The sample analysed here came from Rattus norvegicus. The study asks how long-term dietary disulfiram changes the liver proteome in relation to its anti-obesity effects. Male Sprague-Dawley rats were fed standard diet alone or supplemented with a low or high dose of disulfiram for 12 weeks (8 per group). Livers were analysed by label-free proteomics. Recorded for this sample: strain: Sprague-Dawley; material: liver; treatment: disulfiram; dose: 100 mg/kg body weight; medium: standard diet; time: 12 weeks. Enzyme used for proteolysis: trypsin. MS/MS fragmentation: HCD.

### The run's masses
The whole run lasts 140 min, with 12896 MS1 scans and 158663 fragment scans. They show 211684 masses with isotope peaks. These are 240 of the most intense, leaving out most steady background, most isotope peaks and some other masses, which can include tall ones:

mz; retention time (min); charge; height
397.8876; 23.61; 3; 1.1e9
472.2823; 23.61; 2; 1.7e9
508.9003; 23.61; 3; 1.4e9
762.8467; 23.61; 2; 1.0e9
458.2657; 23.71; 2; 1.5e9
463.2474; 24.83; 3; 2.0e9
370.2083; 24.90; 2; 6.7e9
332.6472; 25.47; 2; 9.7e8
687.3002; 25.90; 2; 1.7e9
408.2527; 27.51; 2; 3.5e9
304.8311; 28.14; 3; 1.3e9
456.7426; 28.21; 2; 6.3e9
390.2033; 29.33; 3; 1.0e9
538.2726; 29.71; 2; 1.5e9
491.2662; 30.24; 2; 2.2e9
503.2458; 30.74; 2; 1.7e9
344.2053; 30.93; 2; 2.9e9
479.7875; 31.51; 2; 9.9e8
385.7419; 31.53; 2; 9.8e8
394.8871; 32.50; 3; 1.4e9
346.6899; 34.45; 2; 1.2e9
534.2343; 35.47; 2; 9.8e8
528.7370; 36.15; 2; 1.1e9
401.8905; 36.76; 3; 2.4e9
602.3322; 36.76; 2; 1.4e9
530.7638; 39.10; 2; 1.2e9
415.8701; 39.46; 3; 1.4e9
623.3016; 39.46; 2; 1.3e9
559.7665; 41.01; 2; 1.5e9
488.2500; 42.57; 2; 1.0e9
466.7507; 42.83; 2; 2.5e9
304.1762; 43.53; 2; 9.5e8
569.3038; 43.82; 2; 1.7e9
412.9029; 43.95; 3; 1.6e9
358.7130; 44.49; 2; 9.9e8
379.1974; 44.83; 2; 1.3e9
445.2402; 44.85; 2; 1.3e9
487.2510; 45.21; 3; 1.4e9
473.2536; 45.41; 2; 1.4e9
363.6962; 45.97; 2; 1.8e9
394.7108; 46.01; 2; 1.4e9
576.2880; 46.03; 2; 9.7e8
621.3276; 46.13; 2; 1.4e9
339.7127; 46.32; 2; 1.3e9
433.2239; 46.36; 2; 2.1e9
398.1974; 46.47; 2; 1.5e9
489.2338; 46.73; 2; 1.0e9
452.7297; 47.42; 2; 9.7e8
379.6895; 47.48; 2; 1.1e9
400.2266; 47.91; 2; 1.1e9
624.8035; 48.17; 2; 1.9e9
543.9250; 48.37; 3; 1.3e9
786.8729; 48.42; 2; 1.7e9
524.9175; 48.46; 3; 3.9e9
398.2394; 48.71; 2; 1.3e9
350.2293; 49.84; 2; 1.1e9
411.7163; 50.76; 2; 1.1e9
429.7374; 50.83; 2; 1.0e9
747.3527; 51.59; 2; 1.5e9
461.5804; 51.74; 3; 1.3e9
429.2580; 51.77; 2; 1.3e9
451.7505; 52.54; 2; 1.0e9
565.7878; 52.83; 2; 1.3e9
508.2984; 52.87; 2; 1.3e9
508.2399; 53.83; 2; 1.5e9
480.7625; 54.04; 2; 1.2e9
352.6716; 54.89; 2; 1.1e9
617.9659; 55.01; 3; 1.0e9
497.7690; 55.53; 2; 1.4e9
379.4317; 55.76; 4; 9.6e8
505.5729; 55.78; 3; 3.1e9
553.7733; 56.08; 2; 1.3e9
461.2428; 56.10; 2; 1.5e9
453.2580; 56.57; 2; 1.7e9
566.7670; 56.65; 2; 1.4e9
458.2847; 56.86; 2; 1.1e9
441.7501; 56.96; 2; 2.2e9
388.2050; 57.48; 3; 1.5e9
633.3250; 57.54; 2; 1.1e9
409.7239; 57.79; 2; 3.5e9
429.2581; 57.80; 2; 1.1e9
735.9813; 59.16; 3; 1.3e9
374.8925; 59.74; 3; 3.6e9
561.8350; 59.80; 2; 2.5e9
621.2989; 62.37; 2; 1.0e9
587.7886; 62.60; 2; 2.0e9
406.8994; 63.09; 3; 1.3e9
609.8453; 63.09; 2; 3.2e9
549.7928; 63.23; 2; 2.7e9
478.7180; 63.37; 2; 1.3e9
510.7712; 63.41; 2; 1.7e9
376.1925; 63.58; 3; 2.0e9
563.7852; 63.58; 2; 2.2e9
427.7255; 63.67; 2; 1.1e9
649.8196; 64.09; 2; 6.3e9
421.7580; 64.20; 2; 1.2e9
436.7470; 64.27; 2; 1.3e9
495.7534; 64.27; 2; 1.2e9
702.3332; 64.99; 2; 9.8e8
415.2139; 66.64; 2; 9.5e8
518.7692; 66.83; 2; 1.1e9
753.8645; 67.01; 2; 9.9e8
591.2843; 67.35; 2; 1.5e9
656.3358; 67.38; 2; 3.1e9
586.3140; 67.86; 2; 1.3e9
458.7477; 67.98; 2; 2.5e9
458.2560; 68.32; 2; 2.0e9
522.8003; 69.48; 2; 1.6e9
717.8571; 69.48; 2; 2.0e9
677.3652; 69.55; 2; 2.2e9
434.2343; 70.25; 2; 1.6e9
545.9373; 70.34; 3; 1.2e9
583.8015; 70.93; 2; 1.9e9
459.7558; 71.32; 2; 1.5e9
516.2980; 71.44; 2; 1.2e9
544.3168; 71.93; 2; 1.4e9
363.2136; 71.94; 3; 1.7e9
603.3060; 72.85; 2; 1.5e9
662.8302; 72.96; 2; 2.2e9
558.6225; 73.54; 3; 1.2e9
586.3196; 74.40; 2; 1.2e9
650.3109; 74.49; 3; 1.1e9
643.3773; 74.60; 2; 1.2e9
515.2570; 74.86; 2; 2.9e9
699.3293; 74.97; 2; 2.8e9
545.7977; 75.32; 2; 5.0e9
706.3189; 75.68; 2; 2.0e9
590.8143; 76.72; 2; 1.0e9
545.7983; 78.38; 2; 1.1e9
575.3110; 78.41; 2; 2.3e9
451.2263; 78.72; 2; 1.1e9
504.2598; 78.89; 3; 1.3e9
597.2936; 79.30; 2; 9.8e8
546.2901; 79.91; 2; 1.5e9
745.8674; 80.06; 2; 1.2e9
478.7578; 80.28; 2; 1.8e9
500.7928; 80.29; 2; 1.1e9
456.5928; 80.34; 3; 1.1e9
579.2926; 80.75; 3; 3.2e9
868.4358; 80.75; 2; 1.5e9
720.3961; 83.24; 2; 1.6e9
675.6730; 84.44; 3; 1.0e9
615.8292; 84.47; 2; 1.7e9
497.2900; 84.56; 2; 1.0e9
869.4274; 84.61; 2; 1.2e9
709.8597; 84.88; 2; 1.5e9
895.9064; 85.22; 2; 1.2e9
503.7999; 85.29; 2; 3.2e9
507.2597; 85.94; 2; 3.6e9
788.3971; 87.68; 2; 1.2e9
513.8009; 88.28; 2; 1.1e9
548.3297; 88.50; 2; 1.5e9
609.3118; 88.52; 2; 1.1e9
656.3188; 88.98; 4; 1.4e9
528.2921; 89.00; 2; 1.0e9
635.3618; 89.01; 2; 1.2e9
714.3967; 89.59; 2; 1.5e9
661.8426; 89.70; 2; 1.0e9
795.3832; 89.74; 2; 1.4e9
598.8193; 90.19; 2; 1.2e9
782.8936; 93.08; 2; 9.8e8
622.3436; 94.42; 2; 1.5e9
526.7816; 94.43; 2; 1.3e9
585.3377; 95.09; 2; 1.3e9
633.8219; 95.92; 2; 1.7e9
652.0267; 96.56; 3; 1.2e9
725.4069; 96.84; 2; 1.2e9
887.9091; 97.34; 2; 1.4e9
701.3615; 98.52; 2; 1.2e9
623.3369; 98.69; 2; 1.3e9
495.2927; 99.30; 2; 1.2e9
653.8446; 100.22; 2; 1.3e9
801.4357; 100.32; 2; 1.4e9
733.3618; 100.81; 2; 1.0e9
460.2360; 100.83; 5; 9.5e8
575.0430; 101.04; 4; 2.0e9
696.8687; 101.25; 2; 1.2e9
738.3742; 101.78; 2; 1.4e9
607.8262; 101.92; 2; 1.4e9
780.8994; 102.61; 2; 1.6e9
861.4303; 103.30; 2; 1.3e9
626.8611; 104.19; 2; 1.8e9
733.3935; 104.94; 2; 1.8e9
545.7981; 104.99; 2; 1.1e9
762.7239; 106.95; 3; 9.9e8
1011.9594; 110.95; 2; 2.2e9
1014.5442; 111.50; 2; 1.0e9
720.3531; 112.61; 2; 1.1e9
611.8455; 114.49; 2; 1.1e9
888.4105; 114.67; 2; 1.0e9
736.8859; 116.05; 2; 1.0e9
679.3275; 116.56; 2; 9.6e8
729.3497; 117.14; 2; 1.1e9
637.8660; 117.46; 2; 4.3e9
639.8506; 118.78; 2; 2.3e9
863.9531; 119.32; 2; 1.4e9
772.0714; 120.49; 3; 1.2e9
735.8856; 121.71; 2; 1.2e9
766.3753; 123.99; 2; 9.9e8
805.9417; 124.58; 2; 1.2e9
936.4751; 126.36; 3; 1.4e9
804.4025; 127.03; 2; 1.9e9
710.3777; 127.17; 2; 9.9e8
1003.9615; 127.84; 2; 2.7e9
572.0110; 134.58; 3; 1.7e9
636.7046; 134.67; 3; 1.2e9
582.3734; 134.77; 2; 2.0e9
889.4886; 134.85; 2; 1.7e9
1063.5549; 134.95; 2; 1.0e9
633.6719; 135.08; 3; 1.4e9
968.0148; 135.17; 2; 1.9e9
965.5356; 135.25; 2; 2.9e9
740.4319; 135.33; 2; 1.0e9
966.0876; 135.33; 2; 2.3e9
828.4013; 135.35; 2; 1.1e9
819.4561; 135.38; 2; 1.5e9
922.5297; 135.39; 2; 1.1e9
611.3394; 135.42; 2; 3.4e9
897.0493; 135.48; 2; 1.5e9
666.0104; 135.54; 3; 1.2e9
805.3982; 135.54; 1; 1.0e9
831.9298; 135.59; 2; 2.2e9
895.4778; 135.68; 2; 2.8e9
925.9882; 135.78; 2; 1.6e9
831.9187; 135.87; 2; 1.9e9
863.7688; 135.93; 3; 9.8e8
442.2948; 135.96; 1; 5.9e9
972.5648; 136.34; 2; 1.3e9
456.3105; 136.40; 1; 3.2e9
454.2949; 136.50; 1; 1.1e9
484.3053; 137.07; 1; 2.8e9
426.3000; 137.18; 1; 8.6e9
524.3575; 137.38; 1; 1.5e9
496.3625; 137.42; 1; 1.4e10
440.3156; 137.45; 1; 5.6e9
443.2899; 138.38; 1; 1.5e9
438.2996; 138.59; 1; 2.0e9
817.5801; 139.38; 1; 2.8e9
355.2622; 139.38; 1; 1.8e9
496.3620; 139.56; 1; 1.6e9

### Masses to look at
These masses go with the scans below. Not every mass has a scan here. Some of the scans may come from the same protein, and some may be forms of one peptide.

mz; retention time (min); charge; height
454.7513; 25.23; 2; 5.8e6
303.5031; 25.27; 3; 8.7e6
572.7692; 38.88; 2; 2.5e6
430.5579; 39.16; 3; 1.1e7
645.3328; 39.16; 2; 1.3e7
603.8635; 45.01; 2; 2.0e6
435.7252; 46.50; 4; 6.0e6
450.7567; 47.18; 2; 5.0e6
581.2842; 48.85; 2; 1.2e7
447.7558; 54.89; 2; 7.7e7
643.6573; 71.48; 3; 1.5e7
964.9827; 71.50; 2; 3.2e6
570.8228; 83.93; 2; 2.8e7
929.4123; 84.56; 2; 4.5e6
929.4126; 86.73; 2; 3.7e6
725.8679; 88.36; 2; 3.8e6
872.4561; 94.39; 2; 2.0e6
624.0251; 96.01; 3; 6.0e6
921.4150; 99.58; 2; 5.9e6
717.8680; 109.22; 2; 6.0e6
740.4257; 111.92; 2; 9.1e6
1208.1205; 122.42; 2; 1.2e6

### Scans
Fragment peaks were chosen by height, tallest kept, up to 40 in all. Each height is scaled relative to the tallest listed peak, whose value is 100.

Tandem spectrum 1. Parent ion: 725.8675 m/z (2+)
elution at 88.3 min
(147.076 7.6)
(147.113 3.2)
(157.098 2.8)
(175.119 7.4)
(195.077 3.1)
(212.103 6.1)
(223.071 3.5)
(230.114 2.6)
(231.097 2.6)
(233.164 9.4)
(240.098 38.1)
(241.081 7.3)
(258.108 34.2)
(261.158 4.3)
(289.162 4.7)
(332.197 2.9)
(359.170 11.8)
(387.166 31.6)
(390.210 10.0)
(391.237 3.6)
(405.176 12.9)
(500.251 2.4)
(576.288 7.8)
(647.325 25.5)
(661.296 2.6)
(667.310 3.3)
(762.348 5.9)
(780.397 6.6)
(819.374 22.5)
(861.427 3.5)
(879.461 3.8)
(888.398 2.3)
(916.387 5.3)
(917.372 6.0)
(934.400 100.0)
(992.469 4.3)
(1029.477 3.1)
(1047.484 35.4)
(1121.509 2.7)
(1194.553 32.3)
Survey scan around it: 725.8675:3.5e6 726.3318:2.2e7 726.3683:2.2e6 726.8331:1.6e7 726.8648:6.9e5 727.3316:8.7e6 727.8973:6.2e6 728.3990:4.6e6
Peptide call: VGEGTQVLEM[Oxidation]PFK
ID confidence: 90%
From: Antithrombin-III (rCG_45963, A6ID68)
Fragment assignments: y_1 147.113 | b_2 157.098 | y_3 391.237 | y_5 667.310 | y_6 780.397 | y_7 879.461
Another precursor seems to contribute: EQFLDGDAWTNR, 2+, precursor 726.33. Ions: y_1 175.119 | b_2 258.108 | y_2 289.162 | y_3 390.210 | b_3 405.176 | y_4 576.288 | y_5 647.325 | y_7 819.374 | y_8 934.400 | y_9 1047.484 | y_10 1194.553

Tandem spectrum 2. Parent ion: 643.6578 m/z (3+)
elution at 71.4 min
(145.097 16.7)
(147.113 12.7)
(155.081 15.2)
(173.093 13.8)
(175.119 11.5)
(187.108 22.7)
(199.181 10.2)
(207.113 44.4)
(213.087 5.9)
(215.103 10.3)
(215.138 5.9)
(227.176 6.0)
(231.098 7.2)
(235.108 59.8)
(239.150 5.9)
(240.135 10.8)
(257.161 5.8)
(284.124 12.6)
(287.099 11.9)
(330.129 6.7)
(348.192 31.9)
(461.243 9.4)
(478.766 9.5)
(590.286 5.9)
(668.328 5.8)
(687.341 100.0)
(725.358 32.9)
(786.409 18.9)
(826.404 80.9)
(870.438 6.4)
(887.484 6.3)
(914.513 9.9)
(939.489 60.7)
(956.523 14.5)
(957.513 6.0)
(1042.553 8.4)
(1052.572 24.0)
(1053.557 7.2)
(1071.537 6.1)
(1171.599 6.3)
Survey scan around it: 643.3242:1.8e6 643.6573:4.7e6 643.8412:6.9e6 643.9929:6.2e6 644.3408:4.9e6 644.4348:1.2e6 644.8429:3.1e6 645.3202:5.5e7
Peptide call: ATEEDVLEQKVPEATNR
ID confidence: 99%
From: Antithrombin-III (rCG_45963, A6ID68)
Fragment assignments: a_2 145.097 | b_2-H2O 155.081 | b_2 173.093 | y_1 175.119 | b_3-H2O 284.124 | y_4 461.243 | y_5 590.286 | y_6 687.341 | y_7 786.409 | y_15-NH3(2+) 870.438 | y_8 914.513 | y_9 1042.553 | y_10 1171.599

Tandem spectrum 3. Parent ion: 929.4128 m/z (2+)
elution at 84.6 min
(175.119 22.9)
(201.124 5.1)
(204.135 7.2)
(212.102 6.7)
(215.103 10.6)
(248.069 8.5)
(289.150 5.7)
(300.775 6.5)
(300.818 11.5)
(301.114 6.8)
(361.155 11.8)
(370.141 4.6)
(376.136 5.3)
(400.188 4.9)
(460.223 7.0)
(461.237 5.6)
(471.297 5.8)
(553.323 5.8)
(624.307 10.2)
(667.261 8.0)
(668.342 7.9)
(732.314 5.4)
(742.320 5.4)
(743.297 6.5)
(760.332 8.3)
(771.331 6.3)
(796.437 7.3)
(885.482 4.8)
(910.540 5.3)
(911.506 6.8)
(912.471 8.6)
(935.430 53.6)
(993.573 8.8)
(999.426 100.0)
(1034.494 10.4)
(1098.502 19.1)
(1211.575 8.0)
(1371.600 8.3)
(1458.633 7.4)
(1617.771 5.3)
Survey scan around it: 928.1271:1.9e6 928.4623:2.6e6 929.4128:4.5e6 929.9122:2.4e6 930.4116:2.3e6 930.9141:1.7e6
Peptide call: VDGQSC[Carbamidomethyl]LVPMM[Oxidation]YQEGK
ID confidence: 90%
Alternatives: VDGQSC[Carbamidomethyl]LVPM[Oxidation]MYQEGK (prob. 10%)
From: Antithrombin-III (rCG_45963, A6ID68)
Fragment assignments under the best match: y_2 204.135 | b_2 215.103 | int(SC[Carbamidomethyl]) 248.069 | int(DGQ) 301.114 | int(SC[Carbamidomethyl]L) 361.155 | int(PMM[Oxidation]) 376.136 | b_4 400.188 | int(SC[Carbamidomethyl]LV) 460.223 | y_4 461.237 | y_5 624.307 | int(PMM[Oxidation]YQ) 667.261 | b_7-H2O 742.320 | b_7-NH3 743.297 | b_7 760.332 | y_6 771.331 | y_8-CH4SO 935.430 | y_8 999.426 | y_9-CH4SO 1034.494 | y_9 1098.502 | y_10 1211.575 | y_11 1371.600 | y_12 1458.633

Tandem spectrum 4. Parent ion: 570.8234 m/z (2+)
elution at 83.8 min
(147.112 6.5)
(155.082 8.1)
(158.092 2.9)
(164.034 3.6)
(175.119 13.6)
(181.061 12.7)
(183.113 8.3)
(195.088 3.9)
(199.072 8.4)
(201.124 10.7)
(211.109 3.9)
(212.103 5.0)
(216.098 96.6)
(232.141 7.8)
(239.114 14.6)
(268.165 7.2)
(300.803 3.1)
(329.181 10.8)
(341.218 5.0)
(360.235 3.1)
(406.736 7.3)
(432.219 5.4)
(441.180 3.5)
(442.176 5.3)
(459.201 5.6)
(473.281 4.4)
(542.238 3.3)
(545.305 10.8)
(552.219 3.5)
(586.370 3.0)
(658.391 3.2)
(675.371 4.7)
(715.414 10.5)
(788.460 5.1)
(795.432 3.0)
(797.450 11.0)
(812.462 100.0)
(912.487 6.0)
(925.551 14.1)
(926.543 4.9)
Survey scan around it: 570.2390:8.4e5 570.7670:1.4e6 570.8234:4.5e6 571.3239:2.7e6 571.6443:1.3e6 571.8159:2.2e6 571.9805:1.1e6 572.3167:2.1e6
Peptide call: SQLPGIIAEGR
ID confidence: 99%
From: Antithrombin-III (rCG_45963, A6ID68)
Fragment assignments: int(PG) 155.082 | y_1-NH3 158.092 | y_1 175.119 | b_2-NH3 199.072 | b_2 216.098 | y_2 232.141 | int(LPG) 268.165 | b_3 329.181 | y_8(2+) 406.736 | y_4 432.219 | y_5 545.305 | y_6 658.391 | y_7 715.414 | y_8-NH3 795.432 | y_8 812.462 | y_9 925.551

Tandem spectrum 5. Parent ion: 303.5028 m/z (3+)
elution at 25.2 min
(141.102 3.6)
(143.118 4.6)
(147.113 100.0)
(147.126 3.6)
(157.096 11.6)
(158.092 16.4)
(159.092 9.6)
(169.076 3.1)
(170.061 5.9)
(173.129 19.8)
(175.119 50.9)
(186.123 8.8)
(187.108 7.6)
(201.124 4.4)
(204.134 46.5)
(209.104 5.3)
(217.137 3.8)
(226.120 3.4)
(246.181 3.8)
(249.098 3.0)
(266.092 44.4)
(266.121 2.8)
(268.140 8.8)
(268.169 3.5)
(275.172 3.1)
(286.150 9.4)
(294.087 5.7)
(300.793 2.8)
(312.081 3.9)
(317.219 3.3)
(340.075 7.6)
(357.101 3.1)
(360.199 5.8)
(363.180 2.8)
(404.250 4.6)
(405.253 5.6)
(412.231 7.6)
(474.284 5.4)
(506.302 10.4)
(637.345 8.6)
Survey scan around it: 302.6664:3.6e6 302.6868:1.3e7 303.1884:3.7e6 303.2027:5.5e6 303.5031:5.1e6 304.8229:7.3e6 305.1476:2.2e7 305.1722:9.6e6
Peptide call: ASLPQHAGK
ID confidence: 99%
From: Nucleolar and coiled-body phosphoprotein 1 (Nolc1, P41777)
Fragment assignments: y_1 147.113 | y_2-H2O 186.123 | y_2-NH3 187.108 | y_2 204.134 | y_3 275.172 | int(PQH) 363.180 | y_4 412.231 | y_6 637.345

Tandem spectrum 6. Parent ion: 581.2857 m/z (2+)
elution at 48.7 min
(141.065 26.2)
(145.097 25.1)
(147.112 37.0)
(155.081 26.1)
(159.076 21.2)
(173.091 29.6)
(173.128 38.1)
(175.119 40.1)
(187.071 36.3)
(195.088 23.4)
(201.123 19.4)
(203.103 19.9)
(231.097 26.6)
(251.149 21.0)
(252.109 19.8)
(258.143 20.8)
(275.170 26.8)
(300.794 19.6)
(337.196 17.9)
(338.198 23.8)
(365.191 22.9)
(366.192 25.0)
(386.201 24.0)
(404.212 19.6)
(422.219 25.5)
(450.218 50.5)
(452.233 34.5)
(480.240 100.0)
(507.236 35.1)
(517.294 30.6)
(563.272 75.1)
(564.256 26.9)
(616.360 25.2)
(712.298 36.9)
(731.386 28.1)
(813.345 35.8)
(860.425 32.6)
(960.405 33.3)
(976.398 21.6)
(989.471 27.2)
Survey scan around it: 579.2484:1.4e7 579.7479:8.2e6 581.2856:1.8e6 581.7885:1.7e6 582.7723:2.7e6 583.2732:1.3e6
Peptide call: ATEEDVLEQK
ID confidence: 99%
From: Antithrombin-III (rCG_45963, A6ID68)
Fragment assignments: a_2 145.097 | y_1 147.112 | b_2-H2O 155.081 | b_2 173.091 | y_2-NH3 258.143 | y_2 275.170 | y_6(2+) 366.192 | y_3-H2O 386.201 | y_3 404.212 | y_4 517.294 | y_5 616.360 | y_6 731.386 | y_7 860.425 | y_8 989.471

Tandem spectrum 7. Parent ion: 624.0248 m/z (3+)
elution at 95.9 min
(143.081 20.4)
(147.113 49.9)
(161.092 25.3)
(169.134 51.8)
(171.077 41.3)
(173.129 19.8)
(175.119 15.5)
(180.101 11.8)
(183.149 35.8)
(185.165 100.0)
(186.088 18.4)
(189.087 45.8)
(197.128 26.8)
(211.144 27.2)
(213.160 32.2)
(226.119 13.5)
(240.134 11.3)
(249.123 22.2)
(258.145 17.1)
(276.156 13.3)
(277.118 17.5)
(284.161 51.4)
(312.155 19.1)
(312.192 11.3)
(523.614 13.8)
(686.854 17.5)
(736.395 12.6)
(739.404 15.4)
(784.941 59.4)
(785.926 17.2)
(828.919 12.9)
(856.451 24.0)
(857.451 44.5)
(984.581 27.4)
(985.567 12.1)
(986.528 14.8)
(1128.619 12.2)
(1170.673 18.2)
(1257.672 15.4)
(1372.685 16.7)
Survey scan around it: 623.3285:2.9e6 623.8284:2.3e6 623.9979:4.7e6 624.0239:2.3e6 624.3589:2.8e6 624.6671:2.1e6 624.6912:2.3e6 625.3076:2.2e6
Peptide call: TSIPLTSPQKVELTVEK
ID confidence: 90%
From: Ganglioside GM2 activator (Gm2a, A0A8I6A5G9)
Fragment assignments: y_1 147.113 | a_2 161.092 | b_2-H2O 171.077 | b_2 189.087 | y_2-H2O 258.145 | y_2 276.156 | b_3-H2O 284.161 | int(PLT) 312.192 | y_14(2+) 784.941 | y_10 1170.673

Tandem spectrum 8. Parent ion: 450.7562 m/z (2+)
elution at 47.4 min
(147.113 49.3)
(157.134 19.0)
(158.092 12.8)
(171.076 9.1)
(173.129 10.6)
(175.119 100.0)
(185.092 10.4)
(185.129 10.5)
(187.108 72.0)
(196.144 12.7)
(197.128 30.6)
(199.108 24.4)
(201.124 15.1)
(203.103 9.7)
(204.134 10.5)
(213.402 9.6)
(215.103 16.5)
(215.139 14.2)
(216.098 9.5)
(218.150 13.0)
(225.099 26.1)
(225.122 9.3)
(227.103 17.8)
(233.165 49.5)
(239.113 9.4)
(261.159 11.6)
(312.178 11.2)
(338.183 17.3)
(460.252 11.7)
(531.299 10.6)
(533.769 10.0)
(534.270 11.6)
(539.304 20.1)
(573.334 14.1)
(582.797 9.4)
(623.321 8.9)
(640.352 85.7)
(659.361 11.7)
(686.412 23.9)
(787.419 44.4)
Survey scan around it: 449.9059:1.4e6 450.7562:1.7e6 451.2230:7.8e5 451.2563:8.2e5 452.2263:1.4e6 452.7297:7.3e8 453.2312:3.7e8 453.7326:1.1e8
Peptide call: IFTNLHR
ID confidence: 95%
From: Phosphatidylinositol transfer protein beta isoform (Pitpnb, P53812)
Fragment assignments: y_1-NH3 158.092 | y_1 175.119 | a_2 233.165 | b_2 261.159 | y_2 312.178 | y_4 539.304 | y_5-NH3 623.321 | y_5 640.352 | y_6 787.419

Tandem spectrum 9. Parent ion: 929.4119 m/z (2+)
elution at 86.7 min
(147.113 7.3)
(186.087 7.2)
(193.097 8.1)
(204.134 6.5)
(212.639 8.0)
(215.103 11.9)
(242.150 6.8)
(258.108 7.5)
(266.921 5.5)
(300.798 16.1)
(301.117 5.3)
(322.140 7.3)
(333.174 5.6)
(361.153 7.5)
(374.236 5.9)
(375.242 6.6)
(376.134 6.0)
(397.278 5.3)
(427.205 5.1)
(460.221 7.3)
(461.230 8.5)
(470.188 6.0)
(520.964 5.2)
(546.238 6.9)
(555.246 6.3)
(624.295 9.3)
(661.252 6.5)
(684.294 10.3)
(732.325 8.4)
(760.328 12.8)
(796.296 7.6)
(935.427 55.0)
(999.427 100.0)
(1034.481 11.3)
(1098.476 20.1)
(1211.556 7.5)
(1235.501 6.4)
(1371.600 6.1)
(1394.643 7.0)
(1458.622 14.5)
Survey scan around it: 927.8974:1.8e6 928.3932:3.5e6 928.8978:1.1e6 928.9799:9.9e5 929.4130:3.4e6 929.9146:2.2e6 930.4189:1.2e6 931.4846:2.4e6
Same precursor as scan 3, but 2 min later. The peaks in common include scan 3's b_7, y_2, y_4, y_5, y_8, y_10, y_11 and y_12.
Peptide call: VDGQSC[Carbamidomethyl]LVPMM[Oxidation]YQEGK
ID confidence: 55%
Alternatives: VDGQSC[Carbamidomethyl]LVPM[Oxidation]MYQEGK (prob. 40%)
From: Antithrombin-III (rCG_45963, A6ID68)
Fragment assignments under the best match: y_1 147.113 | int(GQ) 186.087 | y_2 204.134 | b_2 215.103 | int(QE) 258.108 | y_3 333.174 | int(SC[Carbamidomethyl]L) 361.153 | int(PMM[Oxidation]) 376.134 | int(SC[Carbamidomethyl]LV) 460.221 | y_4 461.230 | b_5-NH3 470.188 | y_5 624.295 | a_7 732.325 | b_7 760.328 | int(PMM[Oxidation]YQE) 796.296 | y_8-CH4SO 935.427 | y_8 999.427 | y_9 1098.476 | y_10 1211.556 | y_11 1371.600 | y_12-CH4SO 1394.643 | y_12 1458.622

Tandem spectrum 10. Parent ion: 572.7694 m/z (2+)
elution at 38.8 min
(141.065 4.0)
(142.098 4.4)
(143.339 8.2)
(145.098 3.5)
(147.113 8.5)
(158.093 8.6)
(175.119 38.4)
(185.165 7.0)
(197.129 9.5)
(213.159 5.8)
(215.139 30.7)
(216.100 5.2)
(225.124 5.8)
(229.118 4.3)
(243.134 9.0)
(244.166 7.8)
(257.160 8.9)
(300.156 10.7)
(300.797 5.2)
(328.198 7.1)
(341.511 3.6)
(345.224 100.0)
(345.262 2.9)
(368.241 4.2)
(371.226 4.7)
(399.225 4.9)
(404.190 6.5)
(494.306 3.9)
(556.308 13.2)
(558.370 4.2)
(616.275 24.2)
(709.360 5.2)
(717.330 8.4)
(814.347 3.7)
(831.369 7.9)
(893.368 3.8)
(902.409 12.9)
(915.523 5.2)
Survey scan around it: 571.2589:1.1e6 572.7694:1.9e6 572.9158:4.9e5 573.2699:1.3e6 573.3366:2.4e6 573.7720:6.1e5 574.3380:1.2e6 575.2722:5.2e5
Peptide call: ELANTPDC[Carbamidomethyl]PK
ID confidence: 99%
From: Phosphatidylinositol transfer protein beta isoform (Pitpnb, P53812)
Fragment assignments: y_1 147.113 | a_2 215.139 | b_2-H2O 225.124 | b_2 243.134 | y_2 244.166 | y_3 404.190 | y_5 616.275 | y_6 717.330 | y_7-NH3 814.347 | y_7 831.369 | y_8 902.409

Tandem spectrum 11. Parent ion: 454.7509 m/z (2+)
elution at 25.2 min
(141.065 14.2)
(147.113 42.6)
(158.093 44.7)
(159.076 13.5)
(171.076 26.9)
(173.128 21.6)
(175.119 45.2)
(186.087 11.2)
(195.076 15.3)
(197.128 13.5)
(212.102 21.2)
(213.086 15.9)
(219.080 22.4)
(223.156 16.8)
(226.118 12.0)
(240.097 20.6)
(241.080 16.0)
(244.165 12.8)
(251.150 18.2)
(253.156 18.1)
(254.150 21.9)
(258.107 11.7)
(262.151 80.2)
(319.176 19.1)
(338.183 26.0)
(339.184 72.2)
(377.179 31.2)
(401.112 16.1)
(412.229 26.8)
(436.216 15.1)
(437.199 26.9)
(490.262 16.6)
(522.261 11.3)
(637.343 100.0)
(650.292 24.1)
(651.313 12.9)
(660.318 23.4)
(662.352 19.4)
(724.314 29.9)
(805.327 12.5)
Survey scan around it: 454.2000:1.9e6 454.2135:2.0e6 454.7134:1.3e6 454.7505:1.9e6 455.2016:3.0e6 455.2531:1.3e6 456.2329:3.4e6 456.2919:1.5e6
Same neutral mass as scan 5, in a different charge state and at about the same time. Recurring here: that scan's y_1, y_4 and y_6.
Peptide call: ASLPQHAGK
ID confidence: 99%
From: Nucleolar and coiled-body phosphoprotein 1 (Nolc1, P41777)
Fragment assignments: b_2-H2O 141.065 | y_1 147.113 | b_2 159.076 | a_3 244.165 | b_3-H2O 254.150 | y_6(2+) 319.176 | y_4 412.229 | y_6 637.343

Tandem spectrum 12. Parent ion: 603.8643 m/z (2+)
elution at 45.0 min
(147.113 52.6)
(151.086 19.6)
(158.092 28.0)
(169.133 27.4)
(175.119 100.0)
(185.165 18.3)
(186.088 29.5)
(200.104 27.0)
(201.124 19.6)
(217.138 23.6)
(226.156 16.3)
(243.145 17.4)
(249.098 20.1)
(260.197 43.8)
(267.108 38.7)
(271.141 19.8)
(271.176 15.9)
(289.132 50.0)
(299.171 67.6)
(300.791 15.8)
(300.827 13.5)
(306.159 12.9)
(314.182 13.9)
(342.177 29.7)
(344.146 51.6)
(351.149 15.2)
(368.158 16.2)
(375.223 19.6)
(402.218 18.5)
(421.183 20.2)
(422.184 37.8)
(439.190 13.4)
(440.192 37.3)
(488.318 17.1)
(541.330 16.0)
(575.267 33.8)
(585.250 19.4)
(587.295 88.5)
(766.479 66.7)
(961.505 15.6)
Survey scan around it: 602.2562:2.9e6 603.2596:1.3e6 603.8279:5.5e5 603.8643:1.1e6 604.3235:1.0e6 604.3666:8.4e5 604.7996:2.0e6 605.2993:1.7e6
Peptide call: AAGAAVPKPTPVK
ID confidence: 99%
From: Nucleolar and coiled-body phosphoprotein 1 (Nolc1, P41777)
Fragment assignments: y_1 147.113 | b_3 200.104 | a_4 243.145 | b_4 271.141 | a_5 314.182 | b_5 342.177 | y_5 541.330 | y_7 766.479

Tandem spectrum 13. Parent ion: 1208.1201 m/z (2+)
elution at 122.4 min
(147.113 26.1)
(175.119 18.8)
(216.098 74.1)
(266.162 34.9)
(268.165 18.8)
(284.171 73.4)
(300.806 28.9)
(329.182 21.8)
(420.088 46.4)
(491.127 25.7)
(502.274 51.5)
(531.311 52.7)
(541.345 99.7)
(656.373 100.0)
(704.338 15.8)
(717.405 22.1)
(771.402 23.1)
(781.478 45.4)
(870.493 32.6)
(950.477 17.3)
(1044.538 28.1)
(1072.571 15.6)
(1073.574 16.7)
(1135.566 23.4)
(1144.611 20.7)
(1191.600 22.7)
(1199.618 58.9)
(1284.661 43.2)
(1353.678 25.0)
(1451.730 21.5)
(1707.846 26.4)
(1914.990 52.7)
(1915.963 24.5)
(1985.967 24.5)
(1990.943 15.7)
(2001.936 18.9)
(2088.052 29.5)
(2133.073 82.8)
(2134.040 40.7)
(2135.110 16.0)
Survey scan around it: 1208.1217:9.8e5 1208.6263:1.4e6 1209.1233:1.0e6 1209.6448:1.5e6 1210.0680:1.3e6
Peptide call: SQLPGIIAEGRDDLFVSDAFHK
ID confidence: 90%
From: Antithrombin-III (rCG_45963, A6ID68)
Fragment assignments: y_1 147.113 | b_2 216.098 | y_2-H2O 266.162 | int(LPG) 268.165 | y_2 284.171 | b_3 329.182 | y_4 502.274 | y_6 704.338 | y_8 950.477 | precursor-NH3(2+) 1199.618 | y_17-H2O 1914.990 | y_17-NH3 1915.963

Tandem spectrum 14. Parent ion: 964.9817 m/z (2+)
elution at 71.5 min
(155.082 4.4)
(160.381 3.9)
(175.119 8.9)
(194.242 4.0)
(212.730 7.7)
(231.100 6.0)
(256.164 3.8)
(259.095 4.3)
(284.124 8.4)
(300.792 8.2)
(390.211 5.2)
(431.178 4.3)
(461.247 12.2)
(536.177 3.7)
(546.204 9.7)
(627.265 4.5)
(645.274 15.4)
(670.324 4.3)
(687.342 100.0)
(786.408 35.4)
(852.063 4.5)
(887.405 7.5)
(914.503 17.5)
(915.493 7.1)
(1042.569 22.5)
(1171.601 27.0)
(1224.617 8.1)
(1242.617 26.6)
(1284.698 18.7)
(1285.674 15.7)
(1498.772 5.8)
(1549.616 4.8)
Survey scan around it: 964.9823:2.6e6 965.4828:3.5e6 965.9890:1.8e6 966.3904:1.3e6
Same neutral mass as scan 2, at another charge and at about the same time. Recurring here: scan 2's y_1, y_4, y_6, y_7, y_8, y_9 and y_10.
Peptide call: ATEEDVLEQKVPEATNR
ID confidence: 99%
From: Antithrombin-III (rCG_45963, A6ID68)
Fragment assignments: b_2-H2O 155.082 | y_1 175.119 | int(TE) 231.100 | b_3-H2O 284.124 | y_3 390.211 | b_4 431.178 | y_4 461.247 | b_5 546.204 | b_6-H2O 627.265 | b_6 645.274 | y_6-NH3 670.324 | y_6 687.342 | y_7 786.408 | b_8 887.405 | y_8 914.503 | y_9 1042.569 | y_10 1171.601 | b_11-H2O 1224.617 | b_11 1242.617 | y_11 1284.698 | y_13 1498.772

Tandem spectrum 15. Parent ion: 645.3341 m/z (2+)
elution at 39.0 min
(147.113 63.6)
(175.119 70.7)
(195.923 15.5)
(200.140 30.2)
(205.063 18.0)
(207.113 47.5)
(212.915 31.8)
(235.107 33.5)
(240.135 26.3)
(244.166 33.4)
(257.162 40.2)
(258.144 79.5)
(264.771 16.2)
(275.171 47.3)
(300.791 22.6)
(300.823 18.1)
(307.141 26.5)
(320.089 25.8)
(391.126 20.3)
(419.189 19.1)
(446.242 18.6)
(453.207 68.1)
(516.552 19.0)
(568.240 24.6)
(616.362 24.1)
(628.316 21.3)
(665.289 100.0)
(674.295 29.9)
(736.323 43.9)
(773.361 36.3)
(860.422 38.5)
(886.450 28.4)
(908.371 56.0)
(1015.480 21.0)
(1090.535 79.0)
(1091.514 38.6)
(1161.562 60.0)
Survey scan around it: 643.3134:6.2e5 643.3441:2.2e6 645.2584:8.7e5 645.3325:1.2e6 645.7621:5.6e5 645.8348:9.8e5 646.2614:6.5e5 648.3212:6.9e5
Relative to scan 6, the neutral mass is about 128.10 Da heavier. The peaks in common include that scan's y_1, y_2, y_5 and y_7.
Peptide call: KATEEDVLEQK
ID confidence: 99%
From: Antithrombin-III (rCG_45963, A6ID68)
Fragment assignments: y_1 147.113 | b_2 200.140 | y_2-H2O 257.162 | y_2-NH3 258.144 | y_2 275.171 | y_5 616.362 | b_6 674.295 | b_7 773.361 | y_7 860.422 | b_8 886.450 | b_9 1015.480 | y_9 1090.535 | y_10 1161.562

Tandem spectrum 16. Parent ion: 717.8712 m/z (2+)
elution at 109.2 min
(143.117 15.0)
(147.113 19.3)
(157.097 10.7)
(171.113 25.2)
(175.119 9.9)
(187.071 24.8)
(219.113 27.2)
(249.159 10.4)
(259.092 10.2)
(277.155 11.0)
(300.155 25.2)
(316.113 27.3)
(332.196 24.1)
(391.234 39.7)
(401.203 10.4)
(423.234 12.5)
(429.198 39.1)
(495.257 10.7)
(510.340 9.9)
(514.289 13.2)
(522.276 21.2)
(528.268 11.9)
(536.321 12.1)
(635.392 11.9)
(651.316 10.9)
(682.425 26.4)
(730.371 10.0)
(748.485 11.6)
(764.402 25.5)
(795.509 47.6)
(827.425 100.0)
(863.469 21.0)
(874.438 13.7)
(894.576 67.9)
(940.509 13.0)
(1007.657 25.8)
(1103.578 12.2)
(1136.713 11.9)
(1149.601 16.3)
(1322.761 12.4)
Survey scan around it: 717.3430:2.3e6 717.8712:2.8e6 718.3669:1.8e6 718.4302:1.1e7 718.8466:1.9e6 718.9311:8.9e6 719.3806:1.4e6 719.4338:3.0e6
Compared with scan 1, the neutral mass is about 15.99 Da lighter. The peaks in common include scan 1's b_2, y_1 and y_3. Moved by the same mass: that scan's y_5 to 651.316, y_6 to 764.402, y_7 to 863.469.
Peptide call: VGEGTQVLEMPFK
ID confidence: 99%
From: Antithrombin-III (rCG_45963, A6ID68)
Fragment assignments: y_1 147.113 | b_2 157.097 | y_2-NH3 277.155 | y_3 391.234 | y_7-H2O(2+) 423.234 | y_4 522.276 | y_5 651.316 | y_6 764.402 | y_7 863.469 | y_10 1149.601
Another precursor seems to contribute: IGEEIVITAHILK, 2+, precursor 718.43. Ions: b_2 171.113 | b_3 300.155 | b_4 429.198 | y_4 510.340 | y_6 682.425 | y_7 795.509 | y_8 894.576 | y_9 1007.657 | y_12 1322.761

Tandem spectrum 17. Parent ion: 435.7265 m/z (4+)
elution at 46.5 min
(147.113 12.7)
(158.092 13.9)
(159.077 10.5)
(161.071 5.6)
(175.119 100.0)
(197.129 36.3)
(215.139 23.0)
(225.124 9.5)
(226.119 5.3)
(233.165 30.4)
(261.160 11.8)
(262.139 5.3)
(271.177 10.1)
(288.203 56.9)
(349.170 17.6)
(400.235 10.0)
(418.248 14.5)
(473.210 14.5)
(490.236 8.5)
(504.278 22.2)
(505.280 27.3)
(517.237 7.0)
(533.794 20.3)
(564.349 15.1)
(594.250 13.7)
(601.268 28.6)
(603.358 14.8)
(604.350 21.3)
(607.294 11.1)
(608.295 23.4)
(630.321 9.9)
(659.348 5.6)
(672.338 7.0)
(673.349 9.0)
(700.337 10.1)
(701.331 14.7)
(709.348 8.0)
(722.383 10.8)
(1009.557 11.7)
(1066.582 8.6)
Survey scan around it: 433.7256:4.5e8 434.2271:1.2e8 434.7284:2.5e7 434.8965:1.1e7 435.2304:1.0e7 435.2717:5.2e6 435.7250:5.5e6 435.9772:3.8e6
Peptide call: ASGTNDKPGGPH[Carbamidomethyl]YILR
ID confidence: 20%
Alternatives: ASGTNDK[Carbamidomethyl]PGGPHYILR (prob. 10%); [Carbamidomethyl]-ASGTNDKPGGPHYILR (prob. 5%); something else (prob. 65%)
From: Multifunctional fusion protein (Aldh4a1, B4F768), if the peptide is right
Fragment assignments under the best match: y_1-NH3 158.092 | b_2 159.077 | y_1 175.119 | y_2-NH3 271.177 | y_2 288.203 | y_9(2+) 533.794 | y_4 564.349 | y_9 1066.582

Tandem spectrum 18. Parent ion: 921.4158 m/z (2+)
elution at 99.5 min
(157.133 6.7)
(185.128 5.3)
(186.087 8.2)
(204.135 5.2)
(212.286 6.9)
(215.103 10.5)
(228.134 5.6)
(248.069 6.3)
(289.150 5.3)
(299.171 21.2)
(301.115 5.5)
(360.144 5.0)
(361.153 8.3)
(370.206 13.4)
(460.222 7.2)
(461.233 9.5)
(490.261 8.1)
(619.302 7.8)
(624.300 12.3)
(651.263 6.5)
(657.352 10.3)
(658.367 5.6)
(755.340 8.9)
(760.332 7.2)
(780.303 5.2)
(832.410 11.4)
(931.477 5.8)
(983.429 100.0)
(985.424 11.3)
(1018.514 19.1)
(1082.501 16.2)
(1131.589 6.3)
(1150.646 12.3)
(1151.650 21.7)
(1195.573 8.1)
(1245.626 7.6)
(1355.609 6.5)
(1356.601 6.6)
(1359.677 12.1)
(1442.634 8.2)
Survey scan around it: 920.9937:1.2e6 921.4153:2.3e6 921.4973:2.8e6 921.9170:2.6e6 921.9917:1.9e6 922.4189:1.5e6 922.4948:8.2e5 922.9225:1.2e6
Compared with scan 3, the neutral mass is about 15.99 Da lighter. The peaks in common include scan 3's b_2, b_7, y_2, y_4 and y_5. Shifted by that mass: that scan's y_6 to 755.340, y_8 to 983.429, y_9 to 1082.501, y_10 to 1195.573, y_11 to 1355.609.
Peptide call: VDGQSC[Carbamidomethyl]LVPMMYQEGK
ID confidence: 99%
From: Antithrombin-III (rCG_45963, A6ID68)
Fragment assignments: int(GQ) 186.087 | y_2 204.135 | b_2 215.103 | int(SC[Carbamidomethyl]) 248.069 | int(DGQ) 301.115 | int(PMM) 360.144 | int(SC[Carbamidomethyl]L) 361.153 | int(SC[Carbamidomethyl]LV) 460.222 | y_4 461.233 | y_5 624.300 | int(PMMYQ) 651.263 | y_6 755.340 | b_7 760.332 | int(PMMYQE) 780.303 | y_8 983.429 | y_9 1082.501 | y_10 1195.573 | y_11 1355.609 | y_11 M+1 1356.601 | y_12 1442.634

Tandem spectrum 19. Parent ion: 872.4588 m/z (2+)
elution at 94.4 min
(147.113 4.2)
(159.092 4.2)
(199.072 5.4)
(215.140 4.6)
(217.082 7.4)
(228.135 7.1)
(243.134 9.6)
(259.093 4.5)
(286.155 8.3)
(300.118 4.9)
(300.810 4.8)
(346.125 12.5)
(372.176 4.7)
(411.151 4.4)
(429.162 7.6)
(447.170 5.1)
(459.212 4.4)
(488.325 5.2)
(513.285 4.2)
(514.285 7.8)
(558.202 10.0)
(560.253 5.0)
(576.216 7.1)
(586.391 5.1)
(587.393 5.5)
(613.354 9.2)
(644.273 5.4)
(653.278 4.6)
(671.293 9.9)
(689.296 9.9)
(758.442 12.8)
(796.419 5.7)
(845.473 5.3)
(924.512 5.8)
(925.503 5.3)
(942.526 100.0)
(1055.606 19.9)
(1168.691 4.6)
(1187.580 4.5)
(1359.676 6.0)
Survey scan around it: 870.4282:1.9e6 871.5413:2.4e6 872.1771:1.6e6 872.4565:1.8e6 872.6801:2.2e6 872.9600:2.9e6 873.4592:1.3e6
Peptide call: ETSEELLPSPTATQIK
ID confidence: 90%
From: RGD1560158 (Predicted), isoform CRA_b (Ndufaf2, A6I5J8)
Fragment assignments: y_1 147.113 | int(SE-H2O) 199.072 | int(EL-CO) 215.140 | int(SE) 217.082 | int(EL) 243.134 | int(EE) 259.093 | b_3-H2O 300.118 | int(SEE) 346.125 | int(EEL) 372.176 | b_4-H2O 429.162 | b_4 447.170 | b_5-H2O 558.202 | b_5 576.216 | b_6-H2O 671.293 | b_6 689.296 | y_7 758.442 | y_8 845.473 | y_9-H2O 924.512 | y_9-NH3 925.503 | y_9 942.526 | y_10 1055.606 | y_11 1168.691

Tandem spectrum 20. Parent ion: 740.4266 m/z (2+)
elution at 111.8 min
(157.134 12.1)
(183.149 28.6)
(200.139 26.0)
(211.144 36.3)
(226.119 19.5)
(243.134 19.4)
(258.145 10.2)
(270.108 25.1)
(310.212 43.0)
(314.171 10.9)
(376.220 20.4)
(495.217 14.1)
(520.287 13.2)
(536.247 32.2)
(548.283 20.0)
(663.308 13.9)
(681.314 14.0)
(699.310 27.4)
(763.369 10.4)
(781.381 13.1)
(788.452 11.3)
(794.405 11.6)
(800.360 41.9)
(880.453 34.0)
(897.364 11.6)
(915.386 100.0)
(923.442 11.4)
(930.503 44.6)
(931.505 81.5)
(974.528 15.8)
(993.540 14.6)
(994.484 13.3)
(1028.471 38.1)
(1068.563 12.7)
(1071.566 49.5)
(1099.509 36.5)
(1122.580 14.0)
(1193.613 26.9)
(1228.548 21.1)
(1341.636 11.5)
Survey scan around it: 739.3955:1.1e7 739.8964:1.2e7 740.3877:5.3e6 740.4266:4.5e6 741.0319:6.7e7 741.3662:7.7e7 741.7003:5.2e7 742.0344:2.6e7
Peptide call: PIVVPGDVIVSAEGK
ID confidence: 60%
Alternatives: something else (prob. 40%)
From: Ganglioside GM2 activator (Gm2a, A0A8I6A5G9), if the peptide is right
Fragment assignments: a_2 183.149 | b_2 211.144 | b_3 310.212 | y_10 974.528 | y_11 1071.566

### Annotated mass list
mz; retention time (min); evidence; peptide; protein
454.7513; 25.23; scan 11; ASLPQHAGK; Nolc1
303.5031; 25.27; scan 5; ASLPQHAGK; Nolc1
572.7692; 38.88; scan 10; ELANTPDC[Carbamidomethyl]PK; Pitpnb
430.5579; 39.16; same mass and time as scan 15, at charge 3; KATEEDVLEQK; Antithrombin-III (A6ID68)
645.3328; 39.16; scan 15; KATEEDVLEQK; Antithrombin-III (A6ID68)
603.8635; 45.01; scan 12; AAGAAVPKPTPVK; Nolc1
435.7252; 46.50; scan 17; ASGTNDKPGGPH[Carbamidomethyl]YILR (only a guess); Aldh4a1, if the peptide is right
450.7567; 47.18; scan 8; IFTNLHR; Pitpnb
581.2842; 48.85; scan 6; ATEEDVLEQK; Antithrombin-III (A6ID68)
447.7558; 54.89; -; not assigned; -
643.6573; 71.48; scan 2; ATEEDVLEQKVPEATNR; Antithrombin-III (A6ID68)
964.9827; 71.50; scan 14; ATEEDVLEQKVPEATNR; Antithrombin-III (A6ID68)
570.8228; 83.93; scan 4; SQLPGIIAEGR; Antithrombin-III (A6ID68)
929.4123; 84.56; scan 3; VDGQSC[Carbamidomethyl]LVPMM[Oxidation]YQEGK (site uncertain); Antithrombin-III (A6ID68)
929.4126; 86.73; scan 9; VDGQSC[Carbamidomethyl]LVPMM[Oxidation]YQEGK (site uncertain); Antithrombin-III (A6ID68)
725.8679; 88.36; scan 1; VGEGTQVLEM[Oxidation]PFK; Antithrombin-III (A6ID68)
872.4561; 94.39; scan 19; ETSEELLPSPTATQIK; Ndufaf2
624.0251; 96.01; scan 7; TSIPLTSPQKVELTVEK; Gm2a
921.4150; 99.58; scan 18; VDGQSC[Carbamidomethyl]LVPMMYQEGK; Antithrombin-III (A6ID68)
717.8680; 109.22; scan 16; VGEGTQVLEMPFK; Antithrombin-III (A6ID68)
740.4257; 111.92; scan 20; PIVVPGDVIVSAEGK (uncertain); Gm2a, if the peptide is right
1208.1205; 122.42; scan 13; SQLPGIIAEGRDDLFVSDAFHK; Antithrombin-III (A6ID68)

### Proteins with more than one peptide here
- Scans 1, 2, 3, 4, 6, 9, 13, 14, 15, 16 and 18: 7 peptides of Antithrombin-III (rCG_45963, A6ID68). These scans cover residues 30-47, 243-258, 264-276 and 350-371 of its 433 residues.
- Scans 5, 11 and 12: 2 peptides of Nucleolar and coiled-body phosphoprotein 1 (Nolc1, P41777). These scans cover residues 112-120 and 503-515 of its 704 residues.
- Scans 8 and 10: 2 peptides of Phosphatidylinositol transfer protein beta isoform (Pitpnb, P53812). These scans cover residues 180-189 and 220-226 of its 271 residues.